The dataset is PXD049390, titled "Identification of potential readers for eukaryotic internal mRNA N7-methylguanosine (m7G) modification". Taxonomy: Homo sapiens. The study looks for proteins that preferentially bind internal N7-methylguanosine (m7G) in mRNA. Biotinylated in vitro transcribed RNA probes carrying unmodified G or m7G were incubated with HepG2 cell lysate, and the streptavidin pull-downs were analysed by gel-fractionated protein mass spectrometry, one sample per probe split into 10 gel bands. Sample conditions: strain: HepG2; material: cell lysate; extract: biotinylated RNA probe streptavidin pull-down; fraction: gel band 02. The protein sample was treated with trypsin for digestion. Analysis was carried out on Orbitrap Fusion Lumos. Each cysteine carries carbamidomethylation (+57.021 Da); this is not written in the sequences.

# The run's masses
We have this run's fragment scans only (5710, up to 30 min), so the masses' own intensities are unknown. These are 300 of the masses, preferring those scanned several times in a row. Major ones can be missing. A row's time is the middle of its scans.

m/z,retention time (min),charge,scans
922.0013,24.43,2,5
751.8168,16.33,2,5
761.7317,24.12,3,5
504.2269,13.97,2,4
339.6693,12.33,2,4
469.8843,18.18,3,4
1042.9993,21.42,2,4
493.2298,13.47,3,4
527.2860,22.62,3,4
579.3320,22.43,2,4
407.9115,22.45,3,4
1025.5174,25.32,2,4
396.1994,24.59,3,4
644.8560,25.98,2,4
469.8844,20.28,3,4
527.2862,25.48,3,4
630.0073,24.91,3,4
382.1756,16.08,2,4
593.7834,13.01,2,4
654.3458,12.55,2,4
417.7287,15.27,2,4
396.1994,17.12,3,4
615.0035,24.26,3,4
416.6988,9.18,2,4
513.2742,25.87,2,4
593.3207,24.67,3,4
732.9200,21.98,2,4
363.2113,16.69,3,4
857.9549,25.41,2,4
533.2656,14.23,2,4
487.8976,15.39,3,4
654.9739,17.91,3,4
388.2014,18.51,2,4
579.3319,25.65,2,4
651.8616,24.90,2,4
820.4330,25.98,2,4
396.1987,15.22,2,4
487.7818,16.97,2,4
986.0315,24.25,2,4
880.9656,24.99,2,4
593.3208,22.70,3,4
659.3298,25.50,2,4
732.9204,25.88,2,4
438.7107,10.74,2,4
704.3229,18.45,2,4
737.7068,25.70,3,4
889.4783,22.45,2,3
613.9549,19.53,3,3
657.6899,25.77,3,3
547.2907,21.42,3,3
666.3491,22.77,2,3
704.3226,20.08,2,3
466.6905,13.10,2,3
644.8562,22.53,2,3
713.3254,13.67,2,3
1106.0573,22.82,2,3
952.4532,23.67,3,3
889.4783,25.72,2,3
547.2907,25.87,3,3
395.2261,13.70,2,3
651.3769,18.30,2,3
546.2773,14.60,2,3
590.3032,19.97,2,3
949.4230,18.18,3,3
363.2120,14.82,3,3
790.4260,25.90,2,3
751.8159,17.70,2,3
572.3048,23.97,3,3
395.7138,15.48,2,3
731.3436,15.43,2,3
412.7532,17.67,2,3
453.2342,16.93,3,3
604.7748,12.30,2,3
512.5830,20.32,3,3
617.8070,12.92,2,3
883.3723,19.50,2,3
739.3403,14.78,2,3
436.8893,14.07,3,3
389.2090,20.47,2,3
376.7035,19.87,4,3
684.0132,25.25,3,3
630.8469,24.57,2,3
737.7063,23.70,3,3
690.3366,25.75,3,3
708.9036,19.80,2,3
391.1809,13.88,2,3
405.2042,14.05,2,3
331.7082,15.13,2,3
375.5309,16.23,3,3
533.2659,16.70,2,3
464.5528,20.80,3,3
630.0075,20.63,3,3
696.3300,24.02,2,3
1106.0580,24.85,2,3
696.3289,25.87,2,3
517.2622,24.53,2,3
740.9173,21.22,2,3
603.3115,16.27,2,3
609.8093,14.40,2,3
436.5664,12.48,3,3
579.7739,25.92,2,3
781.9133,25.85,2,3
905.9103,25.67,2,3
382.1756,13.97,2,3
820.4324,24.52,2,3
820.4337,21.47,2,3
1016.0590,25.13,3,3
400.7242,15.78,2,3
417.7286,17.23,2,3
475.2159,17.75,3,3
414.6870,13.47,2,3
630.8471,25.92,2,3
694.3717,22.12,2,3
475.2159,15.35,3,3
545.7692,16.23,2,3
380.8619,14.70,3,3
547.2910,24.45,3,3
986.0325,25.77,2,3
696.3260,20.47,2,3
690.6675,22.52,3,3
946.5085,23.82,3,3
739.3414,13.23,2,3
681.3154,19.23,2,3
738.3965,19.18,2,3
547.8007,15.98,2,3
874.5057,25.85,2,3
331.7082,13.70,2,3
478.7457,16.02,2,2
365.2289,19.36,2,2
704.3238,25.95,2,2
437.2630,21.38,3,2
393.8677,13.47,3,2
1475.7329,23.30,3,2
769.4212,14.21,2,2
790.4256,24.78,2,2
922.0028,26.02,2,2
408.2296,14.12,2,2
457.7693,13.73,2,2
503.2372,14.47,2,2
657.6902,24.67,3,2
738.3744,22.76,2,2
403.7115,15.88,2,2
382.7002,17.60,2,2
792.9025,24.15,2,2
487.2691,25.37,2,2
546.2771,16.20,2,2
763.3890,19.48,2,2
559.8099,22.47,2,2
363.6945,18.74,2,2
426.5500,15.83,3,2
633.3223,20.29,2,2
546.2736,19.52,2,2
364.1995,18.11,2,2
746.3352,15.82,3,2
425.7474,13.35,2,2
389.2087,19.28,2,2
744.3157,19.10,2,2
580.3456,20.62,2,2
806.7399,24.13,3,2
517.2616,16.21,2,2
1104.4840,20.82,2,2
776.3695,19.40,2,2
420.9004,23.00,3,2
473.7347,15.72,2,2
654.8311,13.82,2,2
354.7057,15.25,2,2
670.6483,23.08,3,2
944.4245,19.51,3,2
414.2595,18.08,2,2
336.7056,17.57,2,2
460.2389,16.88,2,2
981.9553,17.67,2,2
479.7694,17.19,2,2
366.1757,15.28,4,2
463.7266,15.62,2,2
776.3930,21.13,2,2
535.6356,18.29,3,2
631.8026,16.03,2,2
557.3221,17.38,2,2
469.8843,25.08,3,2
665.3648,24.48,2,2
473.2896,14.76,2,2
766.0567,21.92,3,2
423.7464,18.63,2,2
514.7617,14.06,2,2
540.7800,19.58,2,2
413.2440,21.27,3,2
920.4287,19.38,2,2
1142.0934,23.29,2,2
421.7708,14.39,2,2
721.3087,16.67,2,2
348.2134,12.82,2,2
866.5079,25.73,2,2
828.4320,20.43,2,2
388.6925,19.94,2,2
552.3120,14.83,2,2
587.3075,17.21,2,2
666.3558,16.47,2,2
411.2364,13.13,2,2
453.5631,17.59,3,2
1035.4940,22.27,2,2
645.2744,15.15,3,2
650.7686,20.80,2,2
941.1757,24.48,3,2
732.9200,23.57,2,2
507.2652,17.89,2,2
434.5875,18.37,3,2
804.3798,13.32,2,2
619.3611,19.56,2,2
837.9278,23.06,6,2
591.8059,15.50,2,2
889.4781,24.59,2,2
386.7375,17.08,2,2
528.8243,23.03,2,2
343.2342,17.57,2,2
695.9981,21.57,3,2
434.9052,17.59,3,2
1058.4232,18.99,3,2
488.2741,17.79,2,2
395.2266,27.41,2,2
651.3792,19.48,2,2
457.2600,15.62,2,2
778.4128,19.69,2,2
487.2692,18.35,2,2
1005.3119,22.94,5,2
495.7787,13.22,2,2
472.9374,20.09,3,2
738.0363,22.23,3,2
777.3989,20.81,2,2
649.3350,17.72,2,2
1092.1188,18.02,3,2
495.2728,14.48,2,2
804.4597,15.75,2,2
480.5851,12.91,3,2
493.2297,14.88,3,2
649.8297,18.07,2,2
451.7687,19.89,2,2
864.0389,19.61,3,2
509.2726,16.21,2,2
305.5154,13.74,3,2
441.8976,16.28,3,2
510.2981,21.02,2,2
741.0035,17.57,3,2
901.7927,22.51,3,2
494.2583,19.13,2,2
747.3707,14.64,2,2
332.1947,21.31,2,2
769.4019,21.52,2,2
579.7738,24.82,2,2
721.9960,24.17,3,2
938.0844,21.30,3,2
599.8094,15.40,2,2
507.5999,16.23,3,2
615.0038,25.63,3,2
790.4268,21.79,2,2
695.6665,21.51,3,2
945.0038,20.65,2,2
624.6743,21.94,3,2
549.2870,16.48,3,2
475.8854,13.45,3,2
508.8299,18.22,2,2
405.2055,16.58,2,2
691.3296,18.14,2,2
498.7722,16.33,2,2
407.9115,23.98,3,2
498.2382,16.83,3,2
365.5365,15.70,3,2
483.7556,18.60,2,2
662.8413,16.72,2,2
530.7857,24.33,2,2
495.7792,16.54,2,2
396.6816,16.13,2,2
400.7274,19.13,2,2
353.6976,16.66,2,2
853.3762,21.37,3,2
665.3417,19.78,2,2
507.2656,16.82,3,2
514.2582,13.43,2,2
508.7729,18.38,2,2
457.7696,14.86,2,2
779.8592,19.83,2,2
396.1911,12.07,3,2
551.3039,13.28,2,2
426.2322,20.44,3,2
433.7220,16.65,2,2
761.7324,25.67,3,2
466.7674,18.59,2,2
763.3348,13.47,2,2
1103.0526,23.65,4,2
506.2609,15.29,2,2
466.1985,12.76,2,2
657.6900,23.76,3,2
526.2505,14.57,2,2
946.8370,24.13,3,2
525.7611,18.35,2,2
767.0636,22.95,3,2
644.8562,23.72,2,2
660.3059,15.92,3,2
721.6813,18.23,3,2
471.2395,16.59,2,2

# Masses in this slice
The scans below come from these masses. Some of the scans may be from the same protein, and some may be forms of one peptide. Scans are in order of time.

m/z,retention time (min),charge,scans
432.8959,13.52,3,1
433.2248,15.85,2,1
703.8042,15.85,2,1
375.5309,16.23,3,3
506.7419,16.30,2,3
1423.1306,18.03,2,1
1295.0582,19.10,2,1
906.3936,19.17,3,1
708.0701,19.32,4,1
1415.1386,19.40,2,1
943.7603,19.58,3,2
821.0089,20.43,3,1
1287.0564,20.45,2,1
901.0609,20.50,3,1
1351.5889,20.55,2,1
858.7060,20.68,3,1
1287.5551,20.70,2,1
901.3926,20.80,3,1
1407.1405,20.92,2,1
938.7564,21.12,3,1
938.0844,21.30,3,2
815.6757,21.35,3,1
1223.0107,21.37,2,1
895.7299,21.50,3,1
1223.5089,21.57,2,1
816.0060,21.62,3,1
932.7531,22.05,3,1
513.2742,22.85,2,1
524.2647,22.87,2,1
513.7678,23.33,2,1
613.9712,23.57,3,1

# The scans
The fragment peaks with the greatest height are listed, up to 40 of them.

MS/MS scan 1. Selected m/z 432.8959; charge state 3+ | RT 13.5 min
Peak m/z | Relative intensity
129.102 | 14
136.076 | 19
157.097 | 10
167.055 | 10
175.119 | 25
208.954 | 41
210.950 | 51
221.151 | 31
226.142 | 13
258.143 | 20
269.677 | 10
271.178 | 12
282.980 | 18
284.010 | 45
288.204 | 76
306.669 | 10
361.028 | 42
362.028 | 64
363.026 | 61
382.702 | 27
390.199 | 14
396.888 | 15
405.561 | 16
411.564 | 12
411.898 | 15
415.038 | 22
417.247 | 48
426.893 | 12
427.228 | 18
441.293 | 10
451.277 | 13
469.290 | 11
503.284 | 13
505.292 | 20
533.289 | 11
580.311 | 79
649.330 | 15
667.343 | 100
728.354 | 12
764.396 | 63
Fragment matches:
y5	667.343
y4	580.311
y2	288.204
y6	764.396
y3	417.247
y6 2+	382.702
y1	175.119
a4	505.292
b4-H2O 2+	258.143
imm. Y	136.076
p-H2O 3+ isotope	427.228
y5-H2O	649.330
p-CH4SO 3+ isotope	411.898
p-H2O 3+	426.893
p-CH4SO 3+	411.564
y2-NH3	271.178
b4	533.289
b4-CH4SO	469.290
b5-H2O 2+	306.669
Best candidate: RKM[Oxidation]TPSYEIR (confident, 99%)
From: ATP-dependent RNA helicase A (DHX9, Q08211)

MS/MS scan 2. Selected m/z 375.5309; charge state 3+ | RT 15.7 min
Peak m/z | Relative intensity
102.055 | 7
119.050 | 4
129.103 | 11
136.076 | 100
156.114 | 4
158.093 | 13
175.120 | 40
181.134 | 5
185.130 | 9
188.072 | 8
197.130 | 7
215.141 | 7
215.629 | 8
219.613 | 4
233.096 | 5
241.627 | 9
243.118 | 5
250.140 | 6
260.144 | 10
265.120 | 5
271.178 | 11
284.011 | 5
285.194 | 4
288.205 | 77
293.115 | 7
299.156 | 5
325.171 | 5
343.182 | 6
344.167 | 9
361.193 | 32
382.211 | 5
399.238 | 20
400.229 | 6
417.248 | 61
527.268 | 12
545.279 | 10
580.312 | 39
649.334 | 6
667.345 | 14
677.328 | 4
Compared with scan 1, this peptide measures about 172.09 Da lighter. The peaks in common include that scan's y1, y2, y3, y4 and y5. Shifted by that mass: that scan's b4 to 361.193 (b3 here).
Fragment matches:
imm. Y	136.076
y2	288.205
y3	417.248
y1	175.120
y4	580.312
b3	361.193
y3-H2O	399.238
y5	667.345
y1-NH3	158.093
b5-H2O	527.268
y2-NH3	271.178
b2	260.144
b5	545.279
b3-NH3	344.167
int(YE)	293.115
imm. E	102.055
b3-H2O	343.182
y5-H2O	649.334
int(MT)	233.096
int(YE-CO)	265.120
b2-NH3	243.118
y5-H2O 2+	325.171
Best candidate: KMTPSYEIR (confident, 99%)
From: ATP-dependent RNA helicase A (DHX9, Q08211)

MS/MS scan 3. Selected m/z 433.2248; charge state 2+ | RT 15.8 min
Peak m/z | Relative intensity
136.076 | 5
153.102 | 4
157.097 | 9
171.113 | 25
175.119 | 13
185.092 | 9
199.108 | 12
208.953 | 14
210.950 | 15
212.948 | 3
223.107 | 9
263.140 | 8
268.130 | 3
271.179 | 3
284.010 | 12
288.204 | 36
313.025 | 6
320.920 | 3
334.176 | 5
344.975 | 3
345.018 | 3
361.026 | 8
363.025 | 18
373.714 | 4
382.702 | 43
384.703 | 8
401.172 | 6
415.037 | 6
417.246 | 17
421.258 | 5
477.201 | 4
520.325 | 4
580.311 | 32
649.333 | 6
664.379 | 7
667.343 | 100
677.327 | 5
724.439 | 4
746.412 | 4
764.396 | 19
Compared with scan 2, the neutral mass is about 259.14 Da lighter. Recurring here: scan 2's y1, y2, y3, y4 and y5.
Fragment matches:
y5	667.343
y6 2+	382.702
y2	288.204
y4	580.311
a2	171.113
y6	764.396
y3	417.246
y1	175.119
b2	199.108
int(PS-CO)	157.097
int(PS)	185.092
y5-H2O	649.333
imm. Y	136.076
y5 2+	334.176
int(PSYE)	477.201
y2-NH3	271.179
b3-H2O	268.130
Best candidate: TPSYEIR (confident, 99%)
From: ATP-dependent RNA helicase A (DHX9, Q08211)

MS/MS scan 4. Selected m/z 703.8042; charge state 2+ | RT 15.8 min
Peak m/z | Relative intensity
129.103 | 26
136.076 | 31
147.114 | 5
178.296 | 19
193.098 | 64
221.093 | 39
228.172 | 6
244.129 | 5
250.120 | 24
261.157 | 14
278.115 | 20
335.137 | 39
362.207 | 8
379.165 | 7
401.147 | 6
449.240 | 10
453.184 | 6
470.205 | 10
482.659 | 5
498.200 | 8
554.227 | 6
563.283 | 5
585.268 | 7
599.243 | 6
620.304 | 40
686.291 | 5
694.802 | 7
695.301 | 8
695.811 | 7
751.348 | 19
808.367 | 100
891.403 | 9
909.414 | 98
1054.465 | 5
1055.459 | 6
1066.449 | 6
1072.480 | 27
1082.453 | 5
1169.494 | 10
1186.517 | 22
Fragment matches:
y8	808.367
y9	909.414
a2	193.098
y6	620.304
b3	335.137
b2	221.093
imm. Y	136.076
y10	1072.480
y1-H2O	129.103
int(YN-CO)	250.120
y11	1186.517
int(YN)	278.115
y7	751.348
y2	261.157
a4	470.205
y4	449.240
y11-NH3	1169.494
y9-H2O	891.403
p-NH3 2+	695.301
y3	362.207
b4	498.200
p-H2O 2+	694.802
int(NYT)	379.165
int(YTGM)	453.184
b5	599.243
y10-NH3	1055.459
y1	147.114
y5	563.283
y10-H2O	1054.465
y2-NH3	244.129
Best candidate: GYNYTGMGNSTNK (confident, 99%)
From: ATP-dependent RNA helicase A (DHX9, Q08211)

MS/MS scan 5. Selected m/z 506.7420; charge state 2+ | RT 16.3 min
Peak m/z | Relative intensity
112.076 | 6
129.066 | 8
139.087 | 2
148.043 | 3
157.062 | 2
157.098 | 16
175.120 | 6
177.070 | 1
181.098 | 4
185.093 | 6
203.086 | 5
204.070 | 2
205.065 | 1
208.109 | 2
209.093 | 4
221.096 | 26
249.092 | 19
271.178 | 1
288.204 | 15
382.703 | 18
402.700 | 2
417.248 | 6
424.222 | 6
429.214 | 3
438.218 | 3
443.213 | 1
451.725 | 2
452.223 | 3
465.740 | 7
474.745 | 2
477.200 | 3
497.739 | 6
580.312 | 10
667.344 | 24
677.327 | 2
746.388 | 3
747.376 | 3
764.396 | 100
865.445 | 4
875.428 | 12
Against scan 1, the neutral mass is about 284.20 Da lighter. Shared peaks include that scan's y1, y2, y3, y4, y5, y6 and y6 2+. Moved by the same mass: scan 1's b4 to 249.092 (b2 here).
Fragment matches:
y6	764.396
a2	221.096
y5	667.344
b2	249.092
y6 2+	382.703
y2	288.204
y4	580.312
y1	175.120
y7-H2O 2+	424.222
y3	417.248
p-H2O 2+	497.739
b2-CH4SO	185.093
y7	865.445
y6-NH3	747.376
int(PSYE)	477.200
y6-H2O	746.388
p-CH4SO 2+	474.745
y2-NH3	271.178
Best candidate: M[Oxidation]TPSYEIR (confident, 99%)
From: ATP-dependent RNA helicase A (DHX9, Q08211)

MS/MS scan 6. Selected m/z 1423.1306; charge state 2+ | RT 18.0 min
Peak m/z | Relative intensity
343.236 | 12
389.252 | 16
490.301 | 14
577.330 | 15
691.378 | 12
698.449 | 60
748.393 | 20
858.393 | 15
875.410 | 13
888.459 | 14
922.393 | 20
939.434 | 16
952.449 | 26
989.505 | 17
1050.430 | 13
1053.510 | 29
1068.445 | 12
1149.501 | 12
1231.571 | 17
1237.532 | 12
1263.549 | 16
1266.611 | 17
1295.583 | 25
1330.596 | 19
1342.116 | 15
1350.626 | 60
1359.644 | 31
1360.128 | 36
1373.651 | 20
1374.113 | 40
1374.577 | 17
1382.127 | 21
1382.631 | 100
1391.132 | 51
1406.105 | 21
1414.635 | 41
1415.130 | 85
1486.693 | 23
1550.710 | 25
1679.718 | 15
Fragment matches:
p-NH3 2+ isotope	1415.130
p-CH4SO 2+	1391.132
p-NH3 2+	1414.635
y10	1053.510
y9	952.449
b10	1295.583
y14	1550.710
y14-CH4SO	1486.693
y7	748.393
b7-NH3	922.393
y12	1330.596
y10-CH4SO	989.505
y12-CH4SO	1266.611
y3	389.252
y5	577.330
y15	1679.718
y9-CH4SO	888.459
y4	490.301
b7-CH4SO	875.410
b8-NH3	1050.430
y6	691.378
b9-NH3	1149.501
Best candidate: QKFM[Oxidation]CEVQVEGYNYTGM[Oxidation]GNSTNKK (fairly confident, 90%)
From: ATP-dependent RNA helicase A (DHX9, Q08211)

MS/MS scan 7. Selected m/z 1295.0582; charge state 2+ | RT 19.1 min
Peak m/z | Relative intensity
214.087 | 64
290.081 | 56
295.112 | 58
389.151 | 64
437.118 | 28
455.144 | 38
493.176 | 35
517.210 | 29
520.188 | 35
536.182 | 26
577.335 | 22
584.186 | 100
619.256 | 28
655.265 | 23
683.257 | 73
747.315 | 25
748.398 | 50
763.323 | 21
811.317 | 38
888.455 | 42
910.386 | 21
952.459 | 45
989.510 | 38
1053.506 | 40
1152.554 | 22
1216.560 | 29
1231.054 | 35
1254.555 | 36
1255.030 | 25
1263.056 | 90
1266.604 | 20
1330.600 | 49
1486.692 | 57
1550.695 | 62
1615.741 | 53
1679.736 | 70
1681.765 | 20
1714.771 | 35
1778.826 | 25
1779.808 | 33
Compared with scan 6, the neutral mass is about 256.14 Da lighter. Shared peaks include scan 6's y5, y7, y9, y10, y12, y14 and y15.
Fragment matches:
b4	584.186
p-CH4SO 2+	1263.056
b5	683.257
y15	1679.736
int(CEV)	389.151
y14	1550.695
b2	295.112
y14-CH4SO	1486.692
int(CE)	290.081
y15-CH4SO	1615.741
y7	748.398
y12	1330.600
y9	952.459
y9-CH4SO	888.455
y10	1053.506
y10-CH4SO	989.510
b6	811.317
b3	455.144
b4-CH4SO	520.188
int(CEVQ)	517.210
y11	1216.560
int(M[Oxidation]CE)	437.118
b5-CH4SO	619.256
y16	1778.826
b6-CH4SO	747.315
a5	655.265
y5	577.335
b7	910.386
Best candidate: FM[Oxidation]CEVQVEGYNYTGM[Oxidation]GNSTNKK (confident, 99%)
From: ATP-dependent RNA helicase A (DHX9, Q08211)

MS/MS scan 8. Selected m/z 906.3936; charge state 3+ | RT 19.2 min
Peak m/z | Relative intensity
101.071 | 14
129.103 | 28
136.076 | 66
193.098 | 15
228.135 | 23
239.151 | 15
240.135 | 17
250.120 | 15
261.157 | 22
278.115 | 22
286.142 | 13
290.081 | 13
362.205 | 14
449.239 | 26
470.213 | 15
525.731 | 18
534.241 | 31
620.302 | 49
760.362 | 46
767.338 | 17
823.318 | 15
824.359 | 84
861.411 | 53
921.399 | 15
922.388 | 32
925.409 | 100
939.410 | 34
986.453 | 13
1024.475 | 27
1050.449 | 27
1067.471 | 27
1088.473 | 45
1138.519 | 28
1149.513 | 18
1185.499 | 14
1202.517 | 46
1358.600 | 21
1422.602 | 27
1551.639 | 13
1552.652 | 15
Compared with scan 6, this peptide measures about 128.09 Da lighter. Shifted by that mass: that scan's y3 to 261.157 (y2 here), y4 to 362.205 (y3 here), y5 to 449.239 (y4 here), y7 to 620.302 (y6 here), y9 to 824.359 (y8 here).
Fragment matches:
y9	925.409
y8	824.359
imm. Y	136.076
y9-CH4SO	861.411
y6	620.302
y8-CH4SO	760.362
y11	1202.517
y10	1088.473
b7	939.410
b7-NH3	922.388
b8 2+	534.241
y1-H2O	129.103
y11-CH4SO	1138.519
y10-CH4SO	1024.475
b8	1067.471
y13	1422.602
b8-NH3	1050.449
y4	449.239
int(VQ)	228.135
y2	261.157
int(YN)	278.115
y13-CH4SO	1358.600
b9-NH3	1149.513
y7	767.338
b2-NH3	240.135
b7-H2O	921.399
int(YN-CO)	250.120
b2-H2O	239.151
b6-NH3	823.318
y14 isotope	1552.652
b7 2+	470.213
a1	101.071
y3	362.205
y11-NH3	1185.499
int(VEG)	286.142
int(CE)	290.081
y14	1551.639
Best candidate: QKFM[Oxidation]CEVQVEGYNYTGM[Oxidation]GNSTNK (confident, 99%)
From: ATP-dependent RNA helicase A (DHX9, Q08211)

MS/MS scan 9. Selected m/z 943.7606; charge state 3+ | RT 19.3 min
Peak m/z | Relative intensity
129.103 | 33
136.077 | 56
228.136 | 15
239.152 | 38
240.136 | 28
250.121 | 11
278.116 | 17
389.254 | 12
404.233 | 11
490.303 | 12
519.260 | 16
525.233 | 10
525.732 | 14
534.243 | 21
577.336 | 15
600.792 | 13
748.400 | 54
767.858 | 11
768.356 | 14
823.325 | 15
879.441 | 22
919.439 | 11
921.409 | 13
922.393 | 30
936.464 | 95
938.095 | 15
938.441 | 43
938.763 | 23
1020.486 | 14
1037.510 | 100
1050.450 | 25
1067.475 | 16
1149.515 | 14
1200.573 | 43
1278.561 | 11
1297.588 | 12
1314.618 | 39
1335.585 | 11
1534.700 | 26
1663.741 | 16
Against scan 6, the neutral mass is about 15.99 Da lighter. Shared peaks include that scan's y3, y4, y5 and y7. Shifted by that mass: scan 6's y9 to 936.464, y10 to 1037.510, y12 to 1314.618, y14 to 1534.700, y15 to 1663.741.
Fragment matches:
y10	1037.510
y9	936.464
imm. Y	136.077
y7	748.400
y11	1200.573
y12	1314.618
b2-H2O	239.152
y1-H2O	129.103
b7-NH3	922.393
b2-NH3	240.136
y14	1534.700
b8-NH3	1050.450
y8	879.441
b8 2+	534.243
int(YN)	278.116
b8	1067.475
y15	1663.741
y10 2+	519.260
b6-NH3	823.325
y5	577.336
p-NH3 3+	938.095
int(VQ)	228.136
b9-NH3	1149.515
y10-NH3	1020.486
b8-NH3 2+	525.732
y14 2+ isotope	768.356
b7-H2O	921.409
y11 2+	600.792
y4	490.303
y12-NH3	1297.588
y3	389.254
b3	404.233
b10-NH3	1278.561
int(YN-CO)	250.121
y14 2+	767.858
y9-NH3	919.439
b11-NH3	1335.585
b8-H2O 2+	525.233
Best candidate: QKFM[Oxidation]CEVQVEGYNYTGMGNSTNKK (confident, 99%)
From: ATP-dependent RNA helicase A (DHX9, Q08211)

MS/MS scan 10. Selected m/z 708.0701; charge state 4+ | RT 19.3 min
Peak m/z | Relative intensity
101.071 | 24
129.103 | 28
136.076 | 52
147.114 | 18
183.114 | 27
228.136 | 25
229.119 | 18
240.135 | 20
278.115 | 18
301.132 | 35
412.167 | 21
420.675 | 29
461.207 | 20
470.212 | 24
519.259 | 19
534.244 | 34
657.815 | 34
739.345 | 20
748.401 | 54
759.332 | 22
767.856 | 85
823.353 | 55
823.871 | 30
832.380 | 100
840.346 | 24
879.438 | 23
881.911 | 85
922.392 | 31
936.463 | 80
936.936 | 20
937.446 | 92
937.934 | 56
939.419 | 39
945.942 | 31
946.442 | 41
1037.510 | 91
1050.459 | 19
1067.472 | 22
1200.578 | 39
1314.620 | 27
The same neutral mass as scan 9, at another charge and at about the same time. Shared peaks include scan 9's y7, y8, y9, y10, y10 2+, y11, y12 and y14 2+.
Fragment matches:
y15 2+	832.380
y10	1037.510
y16 2+	881.911
y14 2+	767.856
y9	936.463
y7	748.401
imm. Y	136.076
y17 2+ isotope	946.442
y11	1200.578
b7	939.419
y12 2+	657.815
b8 2+	534.244
b7-NH3	922.392
y17 2+	945.942
y15-NH3 2+	823.871
b6 2+	420.675
y1-H2O	129.103
y12	1314.620
int(VQ)	228.136
b6	840.346
b7 2+	470.212
a1	101.071
y8	879.438
b8	1067.472
b6-NH3 2+	412.167
b7-H2O 2+	461.207
y17-H2O 2+	936.936
y13 2+	739.345
b2-NH3	240.135
y10 2+	519.259
int(EV)	229.119
y1	147.114
int(YN)	278.115
Best candidate: QKFM[Oxidation]CEVQVEGYNYTGMGNSTNKK (confident, 99%)
From: ATP-dependent RNA helicase A (DHX9, Q08211)

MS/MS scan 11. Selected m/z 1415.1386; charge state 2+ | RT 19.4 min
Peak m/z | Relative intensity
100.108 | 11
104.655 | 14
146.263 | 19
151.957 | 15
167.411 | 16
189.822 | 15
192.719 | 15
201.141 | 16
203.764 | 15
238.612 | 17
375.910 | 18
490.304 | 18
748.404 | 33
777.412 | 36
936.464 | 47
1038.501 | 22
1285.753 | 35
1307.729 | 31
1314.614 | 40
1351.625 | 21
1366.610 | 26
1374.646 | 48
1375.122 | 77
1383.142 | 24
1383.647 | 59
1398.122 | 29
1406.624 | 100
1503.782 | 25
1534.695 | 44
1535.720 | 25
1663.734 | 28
Same neutral mass as scan 9, at another charge and at about the same time. Recurring here: that scan's y4, y7, y9, y12, y14 and y15.
Fragment matches:
p-NH3 2+	1406.624
p-CH4SO 2+ isotope	1383.647
y9	936.464
y14	1534.695
y12	1314.614
y7	748.404
y15	1663.734
p-CH4SO 2+	1383.142
y4	490.304
Best candidate: QKFM[Oxidation]CEVQVEGYNYTGMGNSTNKK (fairly confident, 90%)
From: ATP-dependent RNA helicase A (DHX9, Q08211)

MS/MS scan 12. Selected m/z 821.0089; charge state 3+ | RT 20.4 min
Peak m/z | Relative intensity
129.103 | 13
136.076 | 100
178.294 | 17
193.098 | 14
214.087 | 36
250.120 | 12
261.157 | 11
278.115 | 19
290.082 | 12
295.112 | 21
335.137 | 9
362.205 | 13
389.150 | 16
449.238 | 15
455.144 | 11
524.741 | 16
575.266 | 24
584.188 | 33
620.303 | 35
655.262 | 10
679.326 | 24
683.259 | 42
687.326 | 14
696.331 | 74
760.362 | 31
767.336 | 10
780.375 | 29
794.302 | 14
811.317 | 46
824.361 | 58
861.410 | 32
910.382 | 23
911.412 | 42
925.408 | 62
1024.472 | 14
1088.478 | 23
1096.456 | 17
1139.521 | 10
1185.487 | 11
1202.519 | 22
Compared with scan 7, the neutral mass is about 128.10 Da lighter. Recurring here: that scan's b2, b3, b4, b5, b6 and b7. Shifted by that mass: that scan's y5 to 449.238 (y4 here), y7 to 620.303 (y6 here), y9 to 824.361 (y8 here), y10 to 925.408 (y9 here), y11 to 1088.478 (y10 here).
Fragment matches:
imm. Y	136.076
y9	925.408
y8	824.361
b6	811.317
b5	683.259
y6	620.303
b4	584.188
y9-CH4SO	861.410
y8-CH4SO	760.362
y10	1088.478
b7	910.382
y11	1202.519
b2	295.112
int(YN)	278.115
b9	1096.456
int(CEV)	389.150
y4	449.238
y10-CH4SO	1024.472
y1-H2O	129.103
y3	362.205
int(YN-CO)	250.120
int(CE)	290.082
y11-NH3	1185.487
b3	455.144
y2	261.157
y7	767.336
a5	655.262
int(GYN)	335.137
Best candidate: FM[Oxidation]CEVQVEGYNYTGM[Oxidation]GNSTNK (confident, 99%)
From: ATP-dependent RNA helicase A (DHX9, Q08211)

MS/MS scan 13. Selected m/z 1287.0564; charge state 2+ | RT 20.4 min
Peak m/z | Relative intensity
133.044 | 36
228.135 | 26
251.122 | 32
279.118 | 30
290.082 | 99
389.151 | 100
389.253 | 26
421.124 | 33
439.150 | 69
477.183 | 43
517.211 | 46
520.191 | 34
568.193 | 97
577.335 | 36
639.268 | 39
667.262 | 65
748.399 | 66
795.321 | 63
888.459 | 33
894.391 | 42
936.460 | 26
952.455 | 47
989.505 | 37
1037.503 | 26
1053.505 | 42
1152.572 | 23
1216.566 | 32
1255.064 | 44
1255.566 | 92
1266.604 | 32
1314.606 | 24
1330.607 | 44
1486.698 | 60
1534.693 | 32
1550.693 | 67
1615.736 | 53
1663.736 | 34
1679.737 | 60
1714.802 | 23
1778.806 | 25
Against scan 7, this peptide measures about 16.00 Da lighter. Recurring here: that scan's y7, y9, y10, y11, y12, y14, y15 and y16. Moved by the same mass: scan 7's b3 to 439.150, b4 to 568.193, b5 to 667.262, b6 to 795.321, b7 to 894.391.
Fragment matches:
int(CEV)	389.151
int(CE)	290.082
b4	568.193
p-CH4SO 2+ isotope	1255.566
b3	439.150
y14	1550.693
y7	748.399
b5	667.262
b6	795.321
y15	1679.737
y14-CH4SO	1486.698
y15-CH4SO	1615.736
y9	952.455
int(CEVQ)	517.211
p-CH4SO 2+	1255.064
y12	1330.607
y10	1053.505
b7	894.391
a5	639.268
y10-CH4SO	989.505
imm. C(cam)	133.044
y5	577.335
int(MCEV)	520.191
y9-CH4SO	888.459
int(MCE)	421.124
y11	1216.566
a2	251.122
b2	279.118
int(VQ)	228.135
y3	389.253
y16	1778.806
y11-CH4SO	1152.572
y16-CH4SO	1714.802
Best candidate: FMCEVQVEGYNYTGM[Oxidation]GNSTNKK (confident, 99%)
From: ATP-dependent RNA helicase A (DHX9, Q08211)

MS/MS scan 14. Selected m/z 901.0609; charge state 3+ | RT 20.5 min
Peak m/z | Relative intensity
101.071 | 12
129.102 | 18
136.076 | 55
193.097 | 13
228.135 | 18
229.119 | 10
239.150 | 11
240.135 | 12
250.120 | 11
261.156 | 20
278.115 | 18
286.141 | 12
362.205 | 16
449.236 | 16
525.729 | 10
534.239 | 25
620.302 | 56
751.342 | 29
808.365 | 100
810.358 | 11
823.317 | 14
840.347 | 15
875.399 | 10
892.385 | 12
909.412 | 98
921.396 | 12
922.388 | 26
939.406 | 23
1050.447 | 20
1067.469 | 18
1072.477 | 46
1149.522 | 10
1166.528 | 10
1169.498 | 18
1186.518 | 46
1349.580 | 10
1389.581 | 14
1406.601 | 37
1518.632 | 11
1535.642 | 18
Compared with scan 8, this peptide measures about 16.00 Da lighter. The peaks in common include that scan's b7, b8, b8 2+, y2, y3, y4 and y6. Shifted by that mass: that scan's y7 to 751.342, y8 to 808.365, y9 to 909.412, y10 to 1072.477, y11 to 1186.518.
Fragment matches:
y8	808.365
y9	909.412
y6	620.302
imm. Y	136.076
y10	1072.477
y11	1186.518
y13	1406.601
y7	751.342
b7-NH3	922.388
b8 2+	534.239
b7	939.406
y2	261.156
b8-NH3	1050.447
int(YN)	278.115
b8	1067.469
y1-H2O	129.102
y11-NH3	1169.498
y14	1535.642
int(VQ)	228.135
y4	449.236
y3	362.205
b6	840.347
y13-NH3	1389.581
b6-NH3	823.317
y9-NH3	892.385
a1	101.071
b7-H2O	921.396
b2-NH3	240.135
int(VEG)	286.141
y14-NH3	1518.632
int(YN-CO)	250.120
b2-H2O	239.150
b9	1166.528
b8-NH3 2+	525.729
int(EV)	229.119
y12	1349.580
Best candidate: QKFM[Oxidation]CEVQVEGYNYTGMGNSTNK (confident, 99%)
From: ATP-dependent RNA helicase A (DHX9, Q08211)

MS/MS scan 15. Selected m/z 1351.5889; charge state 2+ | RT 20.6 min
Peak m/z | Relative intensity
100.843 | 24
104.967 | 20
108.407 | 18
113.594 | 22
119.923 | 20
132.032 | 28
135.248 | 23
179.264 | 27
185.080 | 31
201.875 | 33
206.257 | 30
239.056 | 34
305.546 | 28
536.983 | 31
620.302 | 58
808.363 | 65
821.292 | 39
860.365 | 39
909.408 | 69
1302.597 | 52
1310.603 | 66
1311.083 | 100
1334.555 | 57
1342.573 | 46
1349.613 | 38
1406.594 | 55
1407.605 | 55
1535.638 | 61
Fragment matches:
y9	909.408
y8	808.363
y14	1535.638
y6	620.302
y13 isotope	1407.605
y13	1406.594
p-NH3 2+	1342.573
Best candidate: QKFM[Oxidation]CEVQVEGYNYTGMGNSTNK with an M+1 precursor (tentative, 60%)
From: ATP-dependent RNA helicase A (DHX9, Q08211), if the peptide is right

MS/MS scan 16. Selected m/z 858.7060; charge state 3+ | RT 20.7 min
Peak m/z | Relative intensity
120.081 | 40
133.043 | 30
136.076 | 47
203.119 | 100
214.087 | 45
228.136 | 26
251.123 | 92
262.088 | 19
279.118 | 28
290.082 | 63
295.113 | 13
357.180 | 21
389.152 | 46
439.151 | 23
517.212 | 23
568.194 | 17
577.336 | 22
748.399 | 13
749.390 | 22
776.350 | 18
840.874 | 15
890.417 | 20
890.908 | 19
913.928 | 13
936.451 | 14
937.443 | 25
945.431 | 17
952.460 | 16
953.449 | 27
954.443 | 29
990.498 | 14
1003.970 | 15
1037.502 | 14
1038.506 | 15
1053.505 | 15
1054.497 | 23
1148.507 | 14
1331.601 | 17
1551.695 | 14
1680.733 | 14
Against scan 13, this peptide measures about 1.00 Da heavier. The peaks in common include scan 13's b2, b3, b4, y5, y7, y9 and y10. Shifted by that mass: that scan's y12 to 1331.601, y14 to 1551.695, y15 to 1680.733.
Fragment matches:
a2	251.123
int(CE)	290.082
imm. Y	136.076
int(CEV)	389.152
imm. F	120.081
imm. C(cam)	133.043
y17 2+	954.443
b2	279.118
int(VQ)	228.136
b3	439.151
int(CEVQ)	517.212
y5	577.336
int(EVQ)	357.180
int(GM[Oxidation]G)	262.088
y14 2+	776.350
b4	568.194
y12	1331.601
y17-H2O 2+	945.431
y9	952.460
y18 2+	1003.970
y15 2+	840.874
y10	1053.505
y20 2+	1148.507
y14	1551.695
y15	1680.733
y7	748.399
Best candidate: FMCEVQVEGYN[Deamidated]YTGM[Oxidation]GNSTNKK (tentative, 55%); or FMCEVQVEGYNYTGM[Oxidation]GN[Deamidated]STNKK (tentative, 40%)
Too few site-determining ions to place the modification firmly.
From: ATP-dependent RNA helicase A (DHX9, Q08211)

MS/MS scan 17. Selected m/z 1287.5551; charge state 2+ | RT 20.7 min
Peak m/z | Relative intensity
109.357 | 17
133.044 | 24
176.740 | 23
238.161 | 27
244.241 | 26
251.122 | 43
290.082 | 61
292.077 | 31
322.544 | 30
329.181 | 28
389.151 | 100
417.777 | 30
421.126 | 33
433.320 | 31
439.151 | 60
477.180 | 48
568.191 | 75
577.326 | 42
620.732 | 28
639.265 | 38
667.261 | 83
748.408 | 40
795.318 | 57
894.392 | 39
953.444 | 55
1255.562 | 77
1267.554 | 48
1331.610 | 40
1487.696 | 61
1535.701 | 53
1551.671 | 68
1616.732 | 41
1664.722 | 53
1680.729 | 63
Compared with scan 13, this peptide measures about 1.00 Da heavier. Recurring here: that scan's b3, b4, b5, b6, b7 and y5. Shifted by that mass: scan 13's y9 to 953.444, y12 to 1331.610, y14 to 1551.671, y15 to 1680.729.
Fragment matches:
int(CEV)	389.151
b5	667.261
p-CH4SO 2+	1255.562
b4	568.191
y14	1551.671
y15	1680.729
b3	439.151
b6	795.318
y9	953.444
a2	251.122
y5	577.326
y15-CH4SO	1616.732
y12	1331.610
b7	894.392
a5	639.265
int(MCE)	421.126
imm. C(cam)	133.044
Best candidate: FMCEVQVEGYNYTGM[Oxidation]GN[Deamidated]STNKK (leaning, 80%)
From: ATP-dependent RNA helicase A (DHX9, Q08211), if the peptide is right

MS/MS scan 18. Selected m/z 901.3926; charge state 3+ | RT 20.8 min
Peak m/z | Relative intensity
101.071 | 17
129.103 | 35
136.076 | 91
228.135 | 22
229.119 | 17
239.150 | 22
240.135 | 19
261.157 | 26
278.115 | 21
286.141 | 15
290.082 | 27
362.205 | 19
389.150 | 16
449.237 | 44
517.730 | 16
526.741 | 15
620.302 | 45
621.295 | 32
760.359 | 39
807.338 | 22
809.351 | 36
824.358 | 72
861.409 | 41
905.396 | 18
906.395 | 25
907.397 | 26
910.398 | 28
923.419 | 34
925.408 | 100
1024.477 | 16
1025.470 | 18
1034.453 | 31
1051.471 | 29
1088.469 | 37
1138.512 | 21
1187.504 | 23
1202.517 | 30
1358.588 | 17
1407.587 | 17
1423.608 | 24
Fragment matches:
y9	925.408
imm. Y	136.076
y6	620.302
y4	449.237
y9-CH4SO	861.409
y8-CH4SO	760.359
y10	1088.469
y1-H2O	129.103
b7	923.419
b8-NH3	1034.453
y11	1202.517
b8	1051.471
int(CE)	290.082
y9-H2O	907.397
y2	261.157
b7-NH3	906.395
y8-NH3	807.338
b2-H2O	239.150
int(VQ)	228.135
int(YN)	278.115
y11-CH4SO	1138.512
y3	362.205
b2-NH3	240.135
b7-H2O	905.396
a1	101.071
int(EV)	229.119
b8-NH3 2+	517.730
y10-CH4SO	1024.477
int(CEV)	389.150
int(VEG)	286.141
Best candidate: QKFMCEVQVEGYNYTGM[Oxidation]GNSTNK with an M+1 precursor (fairly confident, 85%)
From: ATP-dependent RNA helicase A (DHX9, Q08211)

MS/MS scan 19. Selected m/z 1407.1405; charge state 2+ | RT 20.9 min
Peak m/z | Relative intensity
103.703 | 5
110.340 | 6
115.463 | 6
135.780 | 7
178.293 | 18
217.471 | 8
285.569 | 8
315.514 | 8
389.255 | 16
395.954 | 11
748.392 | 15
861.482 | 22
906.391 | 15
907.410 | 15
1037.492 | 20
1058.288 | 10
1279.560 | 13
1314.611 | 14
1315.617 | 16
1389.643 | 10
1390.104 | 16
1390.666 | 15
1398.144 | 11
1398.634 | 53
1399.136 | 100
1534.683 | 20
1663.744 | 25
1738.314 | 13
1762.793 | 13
Relative to scan 10, this peptide measures about 15.98 Da lighter. The peaks in common include that scan's y7, y10 and y12.
Fragment matches:
p-NH3 2+ isotope	1399.136
p-NH3 2+	1398.634
y15	1663.744
y14	1534.683
y10	1037.492
y12 isotope	1315.617
y3	389.255
b7-NH3	906.391
y7	748.392
y12	1314.611
y16	1762.793
b10	1279.560
p-H2O 2+	1398.144
Best candidate: QKFMCEVQVEGYNYTGMGNSTNKK (fairly confident, 90%)
From: ATP-dependent RNA helicase A (DHX9, Q08211)

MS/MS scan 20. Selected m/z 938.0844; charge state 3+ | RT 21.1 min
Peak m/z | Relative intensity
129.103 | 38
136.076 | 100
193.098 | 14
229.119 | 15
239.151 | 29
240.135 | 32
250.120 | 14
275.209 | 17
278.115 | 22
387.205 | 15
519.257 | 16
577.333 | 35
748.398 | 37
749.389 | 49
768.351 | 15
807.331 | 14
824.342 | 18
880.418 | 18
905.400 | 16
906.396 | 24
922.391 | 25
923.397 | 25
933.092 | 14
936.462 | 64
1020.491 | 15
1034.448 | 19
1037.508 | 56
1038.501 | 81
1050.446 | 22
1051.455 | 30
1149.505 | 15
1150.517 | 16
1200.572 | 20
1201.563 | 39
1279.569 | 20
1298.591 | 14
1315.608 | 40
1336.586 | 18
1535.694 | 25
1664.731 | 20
Compared with scan 10, this peptide measures about 17.02 Da lighter. The peaks in common include scan 10's y7, y9, y10, y10 2+ and y11. Shifted by that mass: scan 10's b7 to 922.391, b8 to 1050.446.
Fragment matches:
imm. Y	136.076
y9	936.462
y10	1037.508
y1-H2O	129.103
y7	748.398
y5	577.333
b2	240.135
b7 isotope	923.397
b7	922.391
b8	1050.446
int(YN)	278.115
y11	1200.572
y2	275.209
b9 isotope	1150.517
y10 2+	519.257
int(EV)	229.119
y10-NH3	1020.491
b3	387.205
b9	1149.505
int(YN-CO)	250.120
Best candidate: [Gln->pyro-Glu]-QKFM[Oxidation]CEVQVEGYNYTGMGNSTNKK (fairly confident, 90%)
From: ATP-dependent RNA helicase A (DHX9, Q08211)

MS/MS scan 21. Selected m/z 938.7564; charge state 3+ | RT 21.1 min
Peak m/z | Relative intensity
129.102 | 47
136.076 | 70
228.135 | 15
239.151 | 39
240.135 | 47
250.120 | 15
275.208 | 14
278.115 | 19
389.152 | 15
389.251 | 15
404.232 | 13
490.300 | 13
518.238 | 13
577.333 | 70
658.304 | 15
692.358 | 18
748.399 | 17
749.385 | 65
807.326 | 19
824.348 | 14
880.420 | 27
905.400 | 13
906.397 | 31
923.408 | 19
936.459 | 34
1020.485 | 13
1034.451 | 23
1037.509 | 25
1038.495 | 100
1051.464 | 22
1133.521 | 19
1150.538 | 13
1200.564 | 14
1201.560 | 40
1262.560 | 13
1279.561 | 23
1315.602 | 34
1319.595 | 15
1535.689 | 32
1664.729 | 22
Relative to scan 19, the neutral mass is about 0.98 Da heavier. Recurring here: that scan's y3. Shifted by that mass: scan 19's y7 to 749.385, y10 to 1038.495, y12 to 1315.602, y14 to 1535.689, y15 to 1664.729.
Fragment matches:
y10	1038.495
imm. Y	136.076
y5	577.333
y7	749.385
y1-H2O	129.102
b2-NH3	240.135
y11	1201.560
b2-H2O	239.151
y12	1315.602
y14	1535.689
b7-NH3	906.397
y8	880.420
b8-NH3	1034.451
y15	1664.729
b8	1051.464
b6-NH3	807.326
b7	923.408
int(YN)	278.115
b9-NH3	1133.521
y6	692.358
int(VQ)	228.135
int(YN-CO)	250.120
y12 2+	658.304
y3	389.251
int(CEV)	389.152
b11-NH3	1319.595
b6	824.348
y2	275.208
b3	404.232
b10-NH3	1262.560
b7-H2O	905.400
y4	490.300
b4-NH3	518.238
y10-H2O	1020.485
b9	1150.538
Best candidate: QKFMCEVQVEGYNYTGMGN[Deamidated]STNKK (fairly confident, 90%); or QKFMCEVQVEGYN[Deamidated]YTGMGNSTNKK (doubtful, 10%)
Too few site-determining ions to place the modification firmly.
From: ATP-dependent RNA helicase A (DHX9, Q08211)

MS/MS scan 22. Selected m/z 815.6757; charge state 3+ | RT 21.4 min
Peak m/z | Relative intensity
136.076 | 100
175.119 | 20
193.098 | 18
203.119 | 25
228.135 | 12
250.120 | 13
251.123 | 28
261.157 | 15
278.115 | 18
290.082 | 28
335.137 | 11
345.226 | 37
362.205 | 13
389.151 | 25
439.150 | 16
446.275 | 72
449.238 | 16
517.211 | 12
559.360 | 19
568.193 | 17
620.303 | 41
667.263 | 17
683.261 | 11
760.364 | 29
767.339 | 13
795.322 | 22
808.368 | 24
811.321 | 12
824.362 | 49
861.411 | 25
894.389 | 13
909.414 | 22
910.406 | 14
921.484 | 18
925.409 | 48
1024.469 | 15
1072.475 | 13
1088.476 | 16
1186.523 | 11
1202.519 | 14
Relative to scan 12, this peptide measures about 16.00 Da lighter. Shared peaks include that scan's y3, y4, y6, y7, y8, y9, y10 and y11. Moved by the same mass: that scan's b3 to 439.150, b4 to 568.193, b5 to 667.263, b6 to 795.322, b7 to 894.389.
Fragment matches:
imm. Y	136.076
y8	824.362
y9	925.409
y6	620.303
y8-CH4SO	760.364
int(CE)	290.082
a2	251.123
int(CEV)	389.151
y9-CH4SO	861.411
b6	795.322
int(YN)	278.115
b4	568.193
b5	667.263
y4	449.238
y10	1088.476
b3	439.150
y2	261.157
y10-CH4SO	1024.469
y11	1202.519
y3	362.205
int(YN-CO)	250.120
b7	894.389
y7	767.339
int(CEVQ)	517.211
int(VQ)	228.135
int(GYN)	335.137
Best candidate: FMCEVQVEGYNYTGM[Oxidation]GNSTNK (confident, 99%)
From: ATP-dependent RNA helicase A (DHX9, Q08211)

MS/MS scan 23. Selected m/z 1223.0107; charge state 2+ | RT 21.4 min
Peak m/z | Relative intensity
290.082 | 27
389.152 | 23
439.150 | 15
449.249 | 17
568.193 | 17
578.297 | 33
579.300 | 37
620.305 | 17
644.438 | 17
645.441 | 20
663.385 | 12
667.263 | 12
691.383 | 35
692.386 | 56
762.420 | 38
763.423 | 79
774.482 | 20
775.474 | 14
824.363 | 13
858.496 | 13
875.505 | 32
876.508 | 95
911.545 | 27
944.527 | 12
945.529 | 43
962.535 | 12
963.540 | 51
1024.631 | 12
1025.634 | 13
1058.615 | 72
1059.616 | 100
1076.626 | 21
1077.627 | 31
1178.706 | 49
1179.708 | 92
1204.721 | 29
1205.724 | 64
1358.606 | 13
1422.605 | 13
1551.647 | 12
Same neutral mass as scan 22, in a different charge state and at about the same time. Shared peaks include that scan's b3, b4, b5, y6 and y8.
Fragment matches:
y6	620.305
b4	568.193
b3	439.150
y13	1422.605
y13-CH4SO	1358.606
y8	824.363
b5	667.263
y14	1551.647
Best candidate: FMCEVQVEGYNYTGM[Oxidation]GNSTNK (fairly confident, 90%)
From: ATP-dependent RNA helicase A (DHX9, Q08211)

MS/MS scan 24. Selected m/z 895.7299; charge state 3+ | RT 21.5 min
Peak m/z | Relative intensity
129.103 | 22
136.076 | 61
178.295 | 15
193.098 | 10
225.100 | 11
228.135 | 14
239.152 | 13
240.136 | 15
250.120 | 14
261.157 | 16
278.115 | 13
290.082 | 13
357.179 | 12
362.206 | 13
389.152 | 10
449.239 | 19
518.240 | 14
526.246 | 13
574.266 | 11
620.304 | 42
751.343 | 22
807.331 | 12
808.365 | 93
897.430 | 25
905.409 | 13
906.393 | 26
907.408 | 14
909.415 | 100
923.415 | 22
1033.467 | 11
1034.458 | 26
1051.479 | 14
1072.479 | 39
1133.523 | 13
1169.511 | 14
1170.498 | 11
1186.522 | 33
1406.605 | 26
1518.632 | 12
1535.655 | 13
Against scan 14, the neutral mass is about 15.99 Da lighter. Shared peaks include that scan's y6, y7, y8, y9, y10, y11, y13 and y14. Moved by the same mass, divided by the ion's charge: scan 14's b7 to 923.415, b8 to 1051.479, b8 2+ to 526.246.
Fragment matches:
y9	909.415
y8	808.365
imm. Y	136.076
y6	620.304
y10	1072.479
y11	1186.522
b7-NH3	906.393
y13	1406.605
b8-NH3	1034.458
y7	751.343
b7	923.415
y1-H2O	129.103
y4	449.239
y2	261.157
b2-NH3	240.136
b8	1051.479
int(YN-CO)	250.120
int(VQ)	228.135
b2-H2O	239.152
int(YN)	278.115
b8 2+	526.246
b9-NH3	1133.523
y3	362.206
y14	1535.655
int(CE)	290.082
b7-H2O	905.409
int(EVQ)	357.179
y14-NH3	1518.632
b8-H2O	1033.467
int(CEV)	389.152
Best candidate: QKFMCEVQVEGYNYTGMGNSTNK (confident, 99%)
From: ATP-dependent RNA helicase A (DHX9, Q08211)

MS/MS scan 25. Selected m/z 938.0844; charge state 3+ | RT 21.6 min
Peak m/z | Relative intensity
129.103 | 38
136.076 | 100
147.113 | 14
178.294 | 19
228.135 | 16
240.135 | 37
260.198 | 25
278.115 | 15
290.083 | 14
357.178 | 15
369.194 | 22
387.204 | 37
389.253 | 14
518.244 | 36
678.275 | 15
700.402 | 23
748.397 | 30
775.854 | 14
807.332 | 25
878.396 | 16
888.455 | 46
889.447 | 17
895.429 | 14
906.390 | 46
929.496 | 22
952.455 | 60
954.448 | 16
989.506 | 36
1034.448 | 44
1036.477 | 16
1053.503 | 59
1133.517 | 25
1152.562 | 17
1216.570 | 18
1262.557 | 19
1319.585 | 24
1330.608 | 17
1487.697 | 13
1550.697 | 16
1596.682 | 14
Same precursor as scan 20. A modification may sit on another residue here, which would move the fragments between the two sites. Shared peaks include scan 20's b2, b3 and y7.
Fragment matches:
imm. Y	136.076
y9	952.455
y10	1053.503
b7	906.390
y9-CH4SO	888.455
b8	1034.448
y1-H2O	129.103
b2	240.135
b3	387.204
y10-CH4SO	989.506
b4	518.244
y7	748.397
b9	1133.517
b11	1319.585
b3-H2O	369.194
b10	1262.557
y11	1216.570
y11-CH4SO	1152.562
y12	1330.608
int(VQ)	228.135
y8-NH3	878.396
y10-NH3	1036.477
y14	1550.697
int(YN)	278.115
b5	678.275
int(EVQ)	357.178
int(CE)	290.083
y3	389.253
b13	1596.682
y1	147.113
y14 2+	775.854
y8	895.429
Best candidate: [Gln->pyro-Glu]-QKFMCEVQVEGYNYTGM[Oxidation]GNSTNKK (confident, 99%)
From: ATP-dependent RNA helicase A (DHX9, Q08211)

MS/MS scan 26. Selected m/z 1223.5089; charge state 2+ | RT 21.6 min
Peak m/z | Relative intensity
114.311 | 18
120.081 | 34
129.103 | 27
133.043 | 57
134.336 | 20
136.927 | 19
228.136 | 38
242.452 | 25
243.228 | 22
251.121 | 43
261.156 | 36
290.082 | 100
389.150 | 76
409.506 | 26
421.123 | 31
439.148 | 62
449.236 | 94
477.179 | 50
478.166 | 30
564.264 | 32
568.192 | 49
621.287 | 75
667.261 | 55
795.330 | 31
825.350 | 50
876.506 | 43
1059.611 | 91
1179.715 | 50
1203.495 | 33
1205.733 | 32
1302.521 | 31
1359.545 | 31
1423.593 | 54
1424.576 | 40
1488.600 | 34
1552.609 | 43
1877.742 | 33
Against scan 23, the neutral mass is about 1.00 Da heavier. Shared peaks include that scan's b3, b4 and b5. Shifted by that mass: that scan's y6 to 621.287, y8 to 825.350, y13 to 1423.593.
Fragment matches:
int(CE)	290.082
y4	449.236
int(CEV)	389.150
y6	621.287
b3	439.148
imm. C(cam)	133.043
b5	667.261
y13	1423.593
y8	825.350
b4	568.192
a2	251.121
int(VQ)	228.136
y2	261.156
imm. F	120.081
y11	1203.495
y5	564.264
int(MCE)	421.123
y1-H2O	129.103
Best candidate: FMCEVQVEGYNYTGM[Oxidation]GN[Deamidated]STNK (confident, 98%)
From: ATP-dependent RNA helicase A (DHX9, Q08211)

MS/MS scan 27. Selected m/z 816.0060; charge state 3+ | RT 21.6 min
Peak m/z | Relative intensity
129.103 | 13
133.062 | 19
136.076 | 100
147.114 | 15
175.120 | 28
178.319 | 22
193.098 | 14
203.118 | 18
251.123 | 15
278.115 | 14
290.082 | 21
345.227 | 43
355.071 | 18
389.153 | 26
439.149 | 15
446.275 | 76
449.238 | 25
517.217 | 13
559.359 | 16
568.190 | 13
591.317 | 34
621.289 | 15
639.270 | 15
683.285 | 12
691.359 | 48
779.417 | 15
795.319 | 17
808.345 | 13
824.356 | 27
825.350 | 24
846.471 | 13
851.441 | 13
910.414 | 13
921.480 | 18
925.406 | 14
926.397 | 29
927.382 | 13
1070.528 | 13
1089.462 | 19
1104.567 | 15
The same neutral mass as scan 26, at another charge and at about the same time. The peaks in common include scan 26's b3, b4, y4, y6 and y8.
Fragment matches:
imm. Y	136.076
y9	926.397
int(CEV)	389.153
y4	449.238
y8	825.350
y10	1089.462
b6	795.319
b3	439.149
y6	621.289
a2	251.123
y1	147.114
y1-H2O	129.103
b4	568.190
Best candidate: FMCEVQVEGYNYTGM[Oxidation]GN[Deamidated]STNK (leaning, 80%); or FMCEVQVEGYNYTGM[Oxidation]GNSTN[Deamidated]K (doubtful, 5%)
Too few site-determining ions to place the modification firmly.
From: ATP-dependent RNA helicase A (DHX9, Q08211)

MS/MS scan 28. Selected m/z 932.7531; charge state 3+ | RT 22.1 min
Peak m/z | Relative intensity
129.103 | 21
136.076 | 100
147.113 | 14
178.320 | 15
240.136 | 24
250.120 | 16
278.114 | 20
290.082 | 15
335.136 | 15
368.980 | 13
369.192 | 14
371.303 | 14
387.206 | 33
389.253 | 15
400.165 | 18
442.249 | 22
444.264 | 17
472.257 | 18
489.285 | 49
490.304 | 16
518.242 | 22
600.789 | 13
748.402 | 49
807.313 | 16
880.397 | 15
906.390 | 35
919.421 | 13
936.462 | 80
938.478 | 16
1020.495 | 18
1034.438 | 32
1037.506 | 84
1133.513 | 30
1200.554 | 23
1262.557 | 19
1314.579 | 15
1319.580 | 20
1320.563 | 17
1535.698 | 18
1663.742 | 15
Against scan 20, the neutral mass is about 15.99 Da lighter. Recurring here: that scan's b2, b3, y7, y9, y10 and y11. Shifted by that mass: that scan's b7 to 906.390, b8 to 1034.438, b9 to 1133.513.
Fragment matches:
imm. Y	136.076
y10	1037.506
y9	936.462
y7	748.402
b7	906.390
b3	387.206
b8	1034.438
b9	1133.513
b2	240.136
y11	1200.554
b4	518.242
y1-H2O	129.103
b11	1319.580
int(YN)	278.114
b10	1262.557
y10-NH3	1020.495
b6	807.313
int(YN-CO)	250.120
y4	490.304
int(GYN)	335.136
y15	1663.742
int(CE)	290.082
y3	389.253
y1	147.113
b3-H2O	369.192
y9-NH3	919.421
y11 2+	600.789
Best candidate: [Gln->pyro-Glu]-QKFMCEVQVEGYNYTGMGNSTNKK (confident, 99%)
From: ATP-dependent RNA helicase A (DHX9, Q08211)

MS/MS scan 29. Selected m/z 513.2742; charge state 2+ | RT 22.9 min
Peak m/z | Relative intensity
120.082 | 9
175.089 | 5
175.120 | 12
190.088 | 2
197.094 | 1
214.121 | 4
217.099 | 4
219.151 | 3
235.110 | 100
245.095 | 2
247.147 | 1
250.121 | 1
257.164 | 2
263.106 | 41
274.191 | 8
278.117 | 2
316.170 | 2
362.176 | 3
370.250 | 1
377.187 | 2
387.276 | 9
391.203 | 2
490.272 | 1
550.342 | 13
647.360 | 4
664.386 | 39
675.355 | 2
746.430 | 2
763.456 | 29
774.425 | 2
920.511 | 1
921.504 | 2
Fragment matches:
a2	235.110
b2	263.106
y5	664.386
y6	763.456
y4	550.342
y1	175.120
y3	387.276
imm. F	120.082
y2	274.191
int(VN)	214.121
y5-NH3	647.360
int(FV-CO)	219.151
b3	362.176
int(NYL)	391.203
int(NY)	278.117
y2-NH3	257.164
y6-NH3	746.430
b2-H2O	245.095
int(VNY)	377.187
y3-NH3	370.250
int(NY-CO)	250.121
int(FV)	247.147
int(VNYL)	490.272
Best candidate: DFVNYLVR (confident, 99%)
From: ATP-dependent RNA helicase A (DHX9, Q08211)

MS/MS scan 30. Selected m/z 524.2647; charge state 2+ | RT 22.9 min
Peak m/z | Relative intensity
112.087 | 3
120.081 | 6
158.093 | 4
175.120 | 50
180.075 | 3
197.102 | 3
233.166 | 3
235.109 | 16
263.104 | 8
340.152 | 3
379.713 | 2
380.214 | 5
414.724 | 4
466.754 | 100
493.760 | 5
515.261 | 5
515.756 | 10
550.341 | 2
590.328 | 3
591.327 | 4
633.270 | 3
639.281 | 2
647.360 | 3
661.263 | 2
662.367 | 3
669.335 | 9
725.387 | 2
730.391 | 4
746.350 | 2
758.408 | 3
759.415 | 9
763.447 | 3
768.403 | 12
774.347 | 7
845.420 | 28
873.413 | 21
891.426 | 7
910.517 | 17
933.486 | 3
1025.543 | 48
Compared with scan 29, the neutral mass is about 21.98 Da heavier. Recurring here: scan 29's y1, y4 and y6.
Fragment matches:
y1	175.120
a7	845.420
b7	873.413
y7	910.517
p-NH3 2+	515.756
b6	774.347
imm. F	120.081
p-H2O 2+	515.261
y1-NH3	158.093
y6	763.447
imm. R-NH3	112.087
a5	633.270
y5-NH3	647.360
a6	746.350
b5	661.263
y4	550.341
Best candidate: DFVNYLVR, carrying a sodium ion in place of a proton (+21.982 Da) at an undetermined site (fairly confident, 90%)
From: ATP-dependent RNA helicase A (DHX9, Q08211)

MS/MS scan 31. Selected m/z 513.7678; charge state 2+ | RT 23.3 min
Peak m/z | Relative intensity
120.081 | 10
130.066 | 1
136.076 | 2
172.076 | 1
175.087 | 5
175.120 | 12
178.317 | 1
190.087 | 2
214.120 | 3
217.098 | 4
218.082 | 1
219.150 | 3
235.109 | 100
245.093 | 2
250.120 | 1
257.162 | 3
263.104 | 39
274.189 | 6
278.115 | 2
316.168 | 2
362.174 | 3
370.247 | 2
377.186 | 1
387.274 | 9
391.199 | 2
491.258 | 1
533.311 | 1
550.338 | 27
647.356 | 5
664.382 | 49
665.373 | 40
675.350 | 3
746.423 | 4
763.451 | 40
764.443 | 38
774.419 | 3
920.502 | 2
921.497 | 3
Relative to scan 29, this peptide measures about 0.99 Da heavier. The peaks in common include scan 29's b2, b3, y1, y2, y3 and y4. Moved by the same mass: scan 29's y6 to 764.443.
Fragment matches:
a2	235.109
b2	263.104
y6	764.443
y4	550.338
y1	175.120
imm. F	120.081
y3	387.274
y2	274.189
b3	362.174
y2-NH3	257.162
b2-H2O	245.093
y3-NH3	370.247
imm. Y	136.076
y4-NH3	533.311
Best candidate: DFVN[Deamidated]YLVR (leaning, 80%); or DFVNYLVR with an M+1 precursor (doubtful, 15%)
Deamidation and a 13C precursor both add about 1 Da.
From: ATP-dependent RNA helicase A (DHX9, Q08211)

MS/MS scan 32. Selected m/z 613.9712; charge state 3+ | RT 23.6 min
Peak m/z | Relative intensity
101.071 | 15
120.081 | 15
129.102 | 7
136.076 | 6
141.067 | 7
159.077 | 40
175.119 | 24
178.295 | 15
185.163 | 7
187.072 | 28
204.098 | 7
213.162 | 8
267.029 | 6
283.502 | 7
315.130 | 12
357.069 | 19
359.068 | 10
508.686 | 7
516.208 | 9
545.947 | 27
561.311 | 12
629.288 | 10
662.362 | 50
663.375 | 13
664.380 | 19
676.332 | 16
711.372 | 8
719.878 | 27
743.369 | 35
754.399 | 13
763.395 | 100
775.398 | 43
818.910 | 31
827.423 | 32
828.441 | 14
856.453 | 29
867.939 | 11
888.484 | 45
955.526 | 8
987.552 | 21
Fragment matches:
y13 2+	763.395
y11 2+	662.362
a2	159.077
y14 2+	827.423
y14-NH3 2+	818.910
b2	187.072
y12 2+	719.878
y1	175.119
y5	664.380
imm. Q	101.071
imm. F	120.081
b3	315.130
int(LV)	213.162
y12-NH3 2+	711.372
imm. Y	136.076
Best candidate: DAQSN[Deamidated]AARDFVNYLVR (fairly confident, 90%)
From: ATP-dependent RNA helicase A (DHX9, Q08211)

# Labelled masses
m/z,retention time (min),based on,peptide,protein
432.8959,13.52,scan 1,RKM[Oxidation]TPSYEIR,DHX9
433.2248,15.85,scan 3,TPSYEIR,DHX9
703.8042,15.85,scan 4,GYNYTGMGNSTNK,DHX9
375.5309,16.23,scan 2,KMTPSYEIR,DHX9
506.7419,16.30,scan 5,M[Oxidation]TPSYEIR,DHX9
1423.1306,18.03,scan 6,QKFM[Oxidation]CEVQVEGYNYTGM[Oxidation]GNSTNKK,DHX9
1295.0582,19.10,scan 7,FM[Oxidation]CEVQVEGYNYTGM[Oxidation]GNSTNKK,DHX9
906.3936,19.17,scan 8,QKFM[Oxidation]CEVQVEGYNYTGM[Oxidation]GNSTNK,DHX9
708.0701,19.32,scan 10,QKFM[Oxidation]CEVQVEGYNYTGMGNSTNKK,DHX9
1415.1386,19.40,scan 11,QKFM[Oxidation]CEVQVEGYNYTGMGNSTNKK,DHX9
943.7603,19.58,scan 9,QKFM[Oxidation]CEVQVEGYNYTGMGNSTNKK,DHX9
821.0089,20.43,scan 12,FM[Oxidation]CEVQVEGYNYTGM[Oxidation]GNSTNK,DHX9
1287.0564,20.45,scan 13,FMCEVQVEGYNYTGM[Oxidation]GNSTNKK,DHX9
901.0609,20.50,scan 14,QKFM[Oxidation]CEVQVEGYNYTGMGNSTNK,DHX9
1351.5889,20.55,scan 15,QKFM[Oxidation]CEVQVEGYNYTGMGNSTNK with an M+1 precursor (uncertain),"DHX9, if the peptide is right"
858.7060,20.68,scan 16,FMCEVQVEGYN[Deamidated]YTGM[Oxidation]GNSTNKK (site uncertain),DHX9
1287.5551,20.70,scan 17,FMCEVQVEGYNYTGM[Oxidation]GN[Deamidated]STNKK (uncertain),"DHX9, if the peptide is right"
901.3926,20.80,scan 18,QKFMCEVQVEGYNYTGM[Oxidation]GNSTNK with an M+1 precursor,DHX9
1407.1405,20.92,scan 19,QKFMCEVQVEGYNYTGMGNSTNKK,DHX9
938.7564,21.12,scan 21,QKFMCEVQVEGYNYTGMGN[Deamidated]STNKK (site uncertain),DHX9
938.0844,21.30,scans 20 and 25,[Gln->pyro-Glu]-QKFMCEVQVEGYNYTGM[Oxidation]GNSTNKK,DHX9
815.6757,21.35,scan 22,FMCEVQVEGYNYTGM[Oxidation]GNSTNK,DHX9
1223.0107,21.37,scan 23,FMCEVQVEGYNYTGM[Oxidation]GNSTNK,DHX9
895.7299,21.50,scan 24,QKFMCEVQVEGYNYTGMGNSTNK,DHX9
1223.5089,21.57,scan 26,FMCEVQVEGYNYTGM[Oxidation]GN[Deamidated]STNK,DHX9
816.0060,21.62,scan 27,FMCEVQVEGYNYTGM[Oxidation]GN[Deamidated]STNK (site uncertain),DHX9
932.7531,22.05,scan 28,[Gln->pyro-Glu]-QKFMCEVQVEGYNYTGMGNSTNKK,DHX9
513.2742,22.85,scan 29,DFVNYLVR,DHX9
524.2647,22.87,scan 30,"DFVNYLVR, carrying a sodium ion in place of a proton (+21.982 Da) at an undetermined site",DHX9
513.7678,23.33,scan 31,DFVN[Deamidated]YLVR (uncertain),DHX9
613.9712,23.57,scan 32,DAQSN[Deamidated]AARDFVNYLVR,DHX9

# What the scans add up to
- Scans 1, 2, 3, 4, 5, 6, 7, 8, 9, 10, 11, 12, 13, 14, 16, 18, 19, 20, 21, 22, 23, 24, 25, 26, 27, 28, 29, 30, 31 and 32: 11 peptides of ATP-dependent RNA helicase A (DHX9, Q08211). These scans cover residues 15-24 and 32-71 of its 1270 residues. Scans 15 and 17 may belong here too.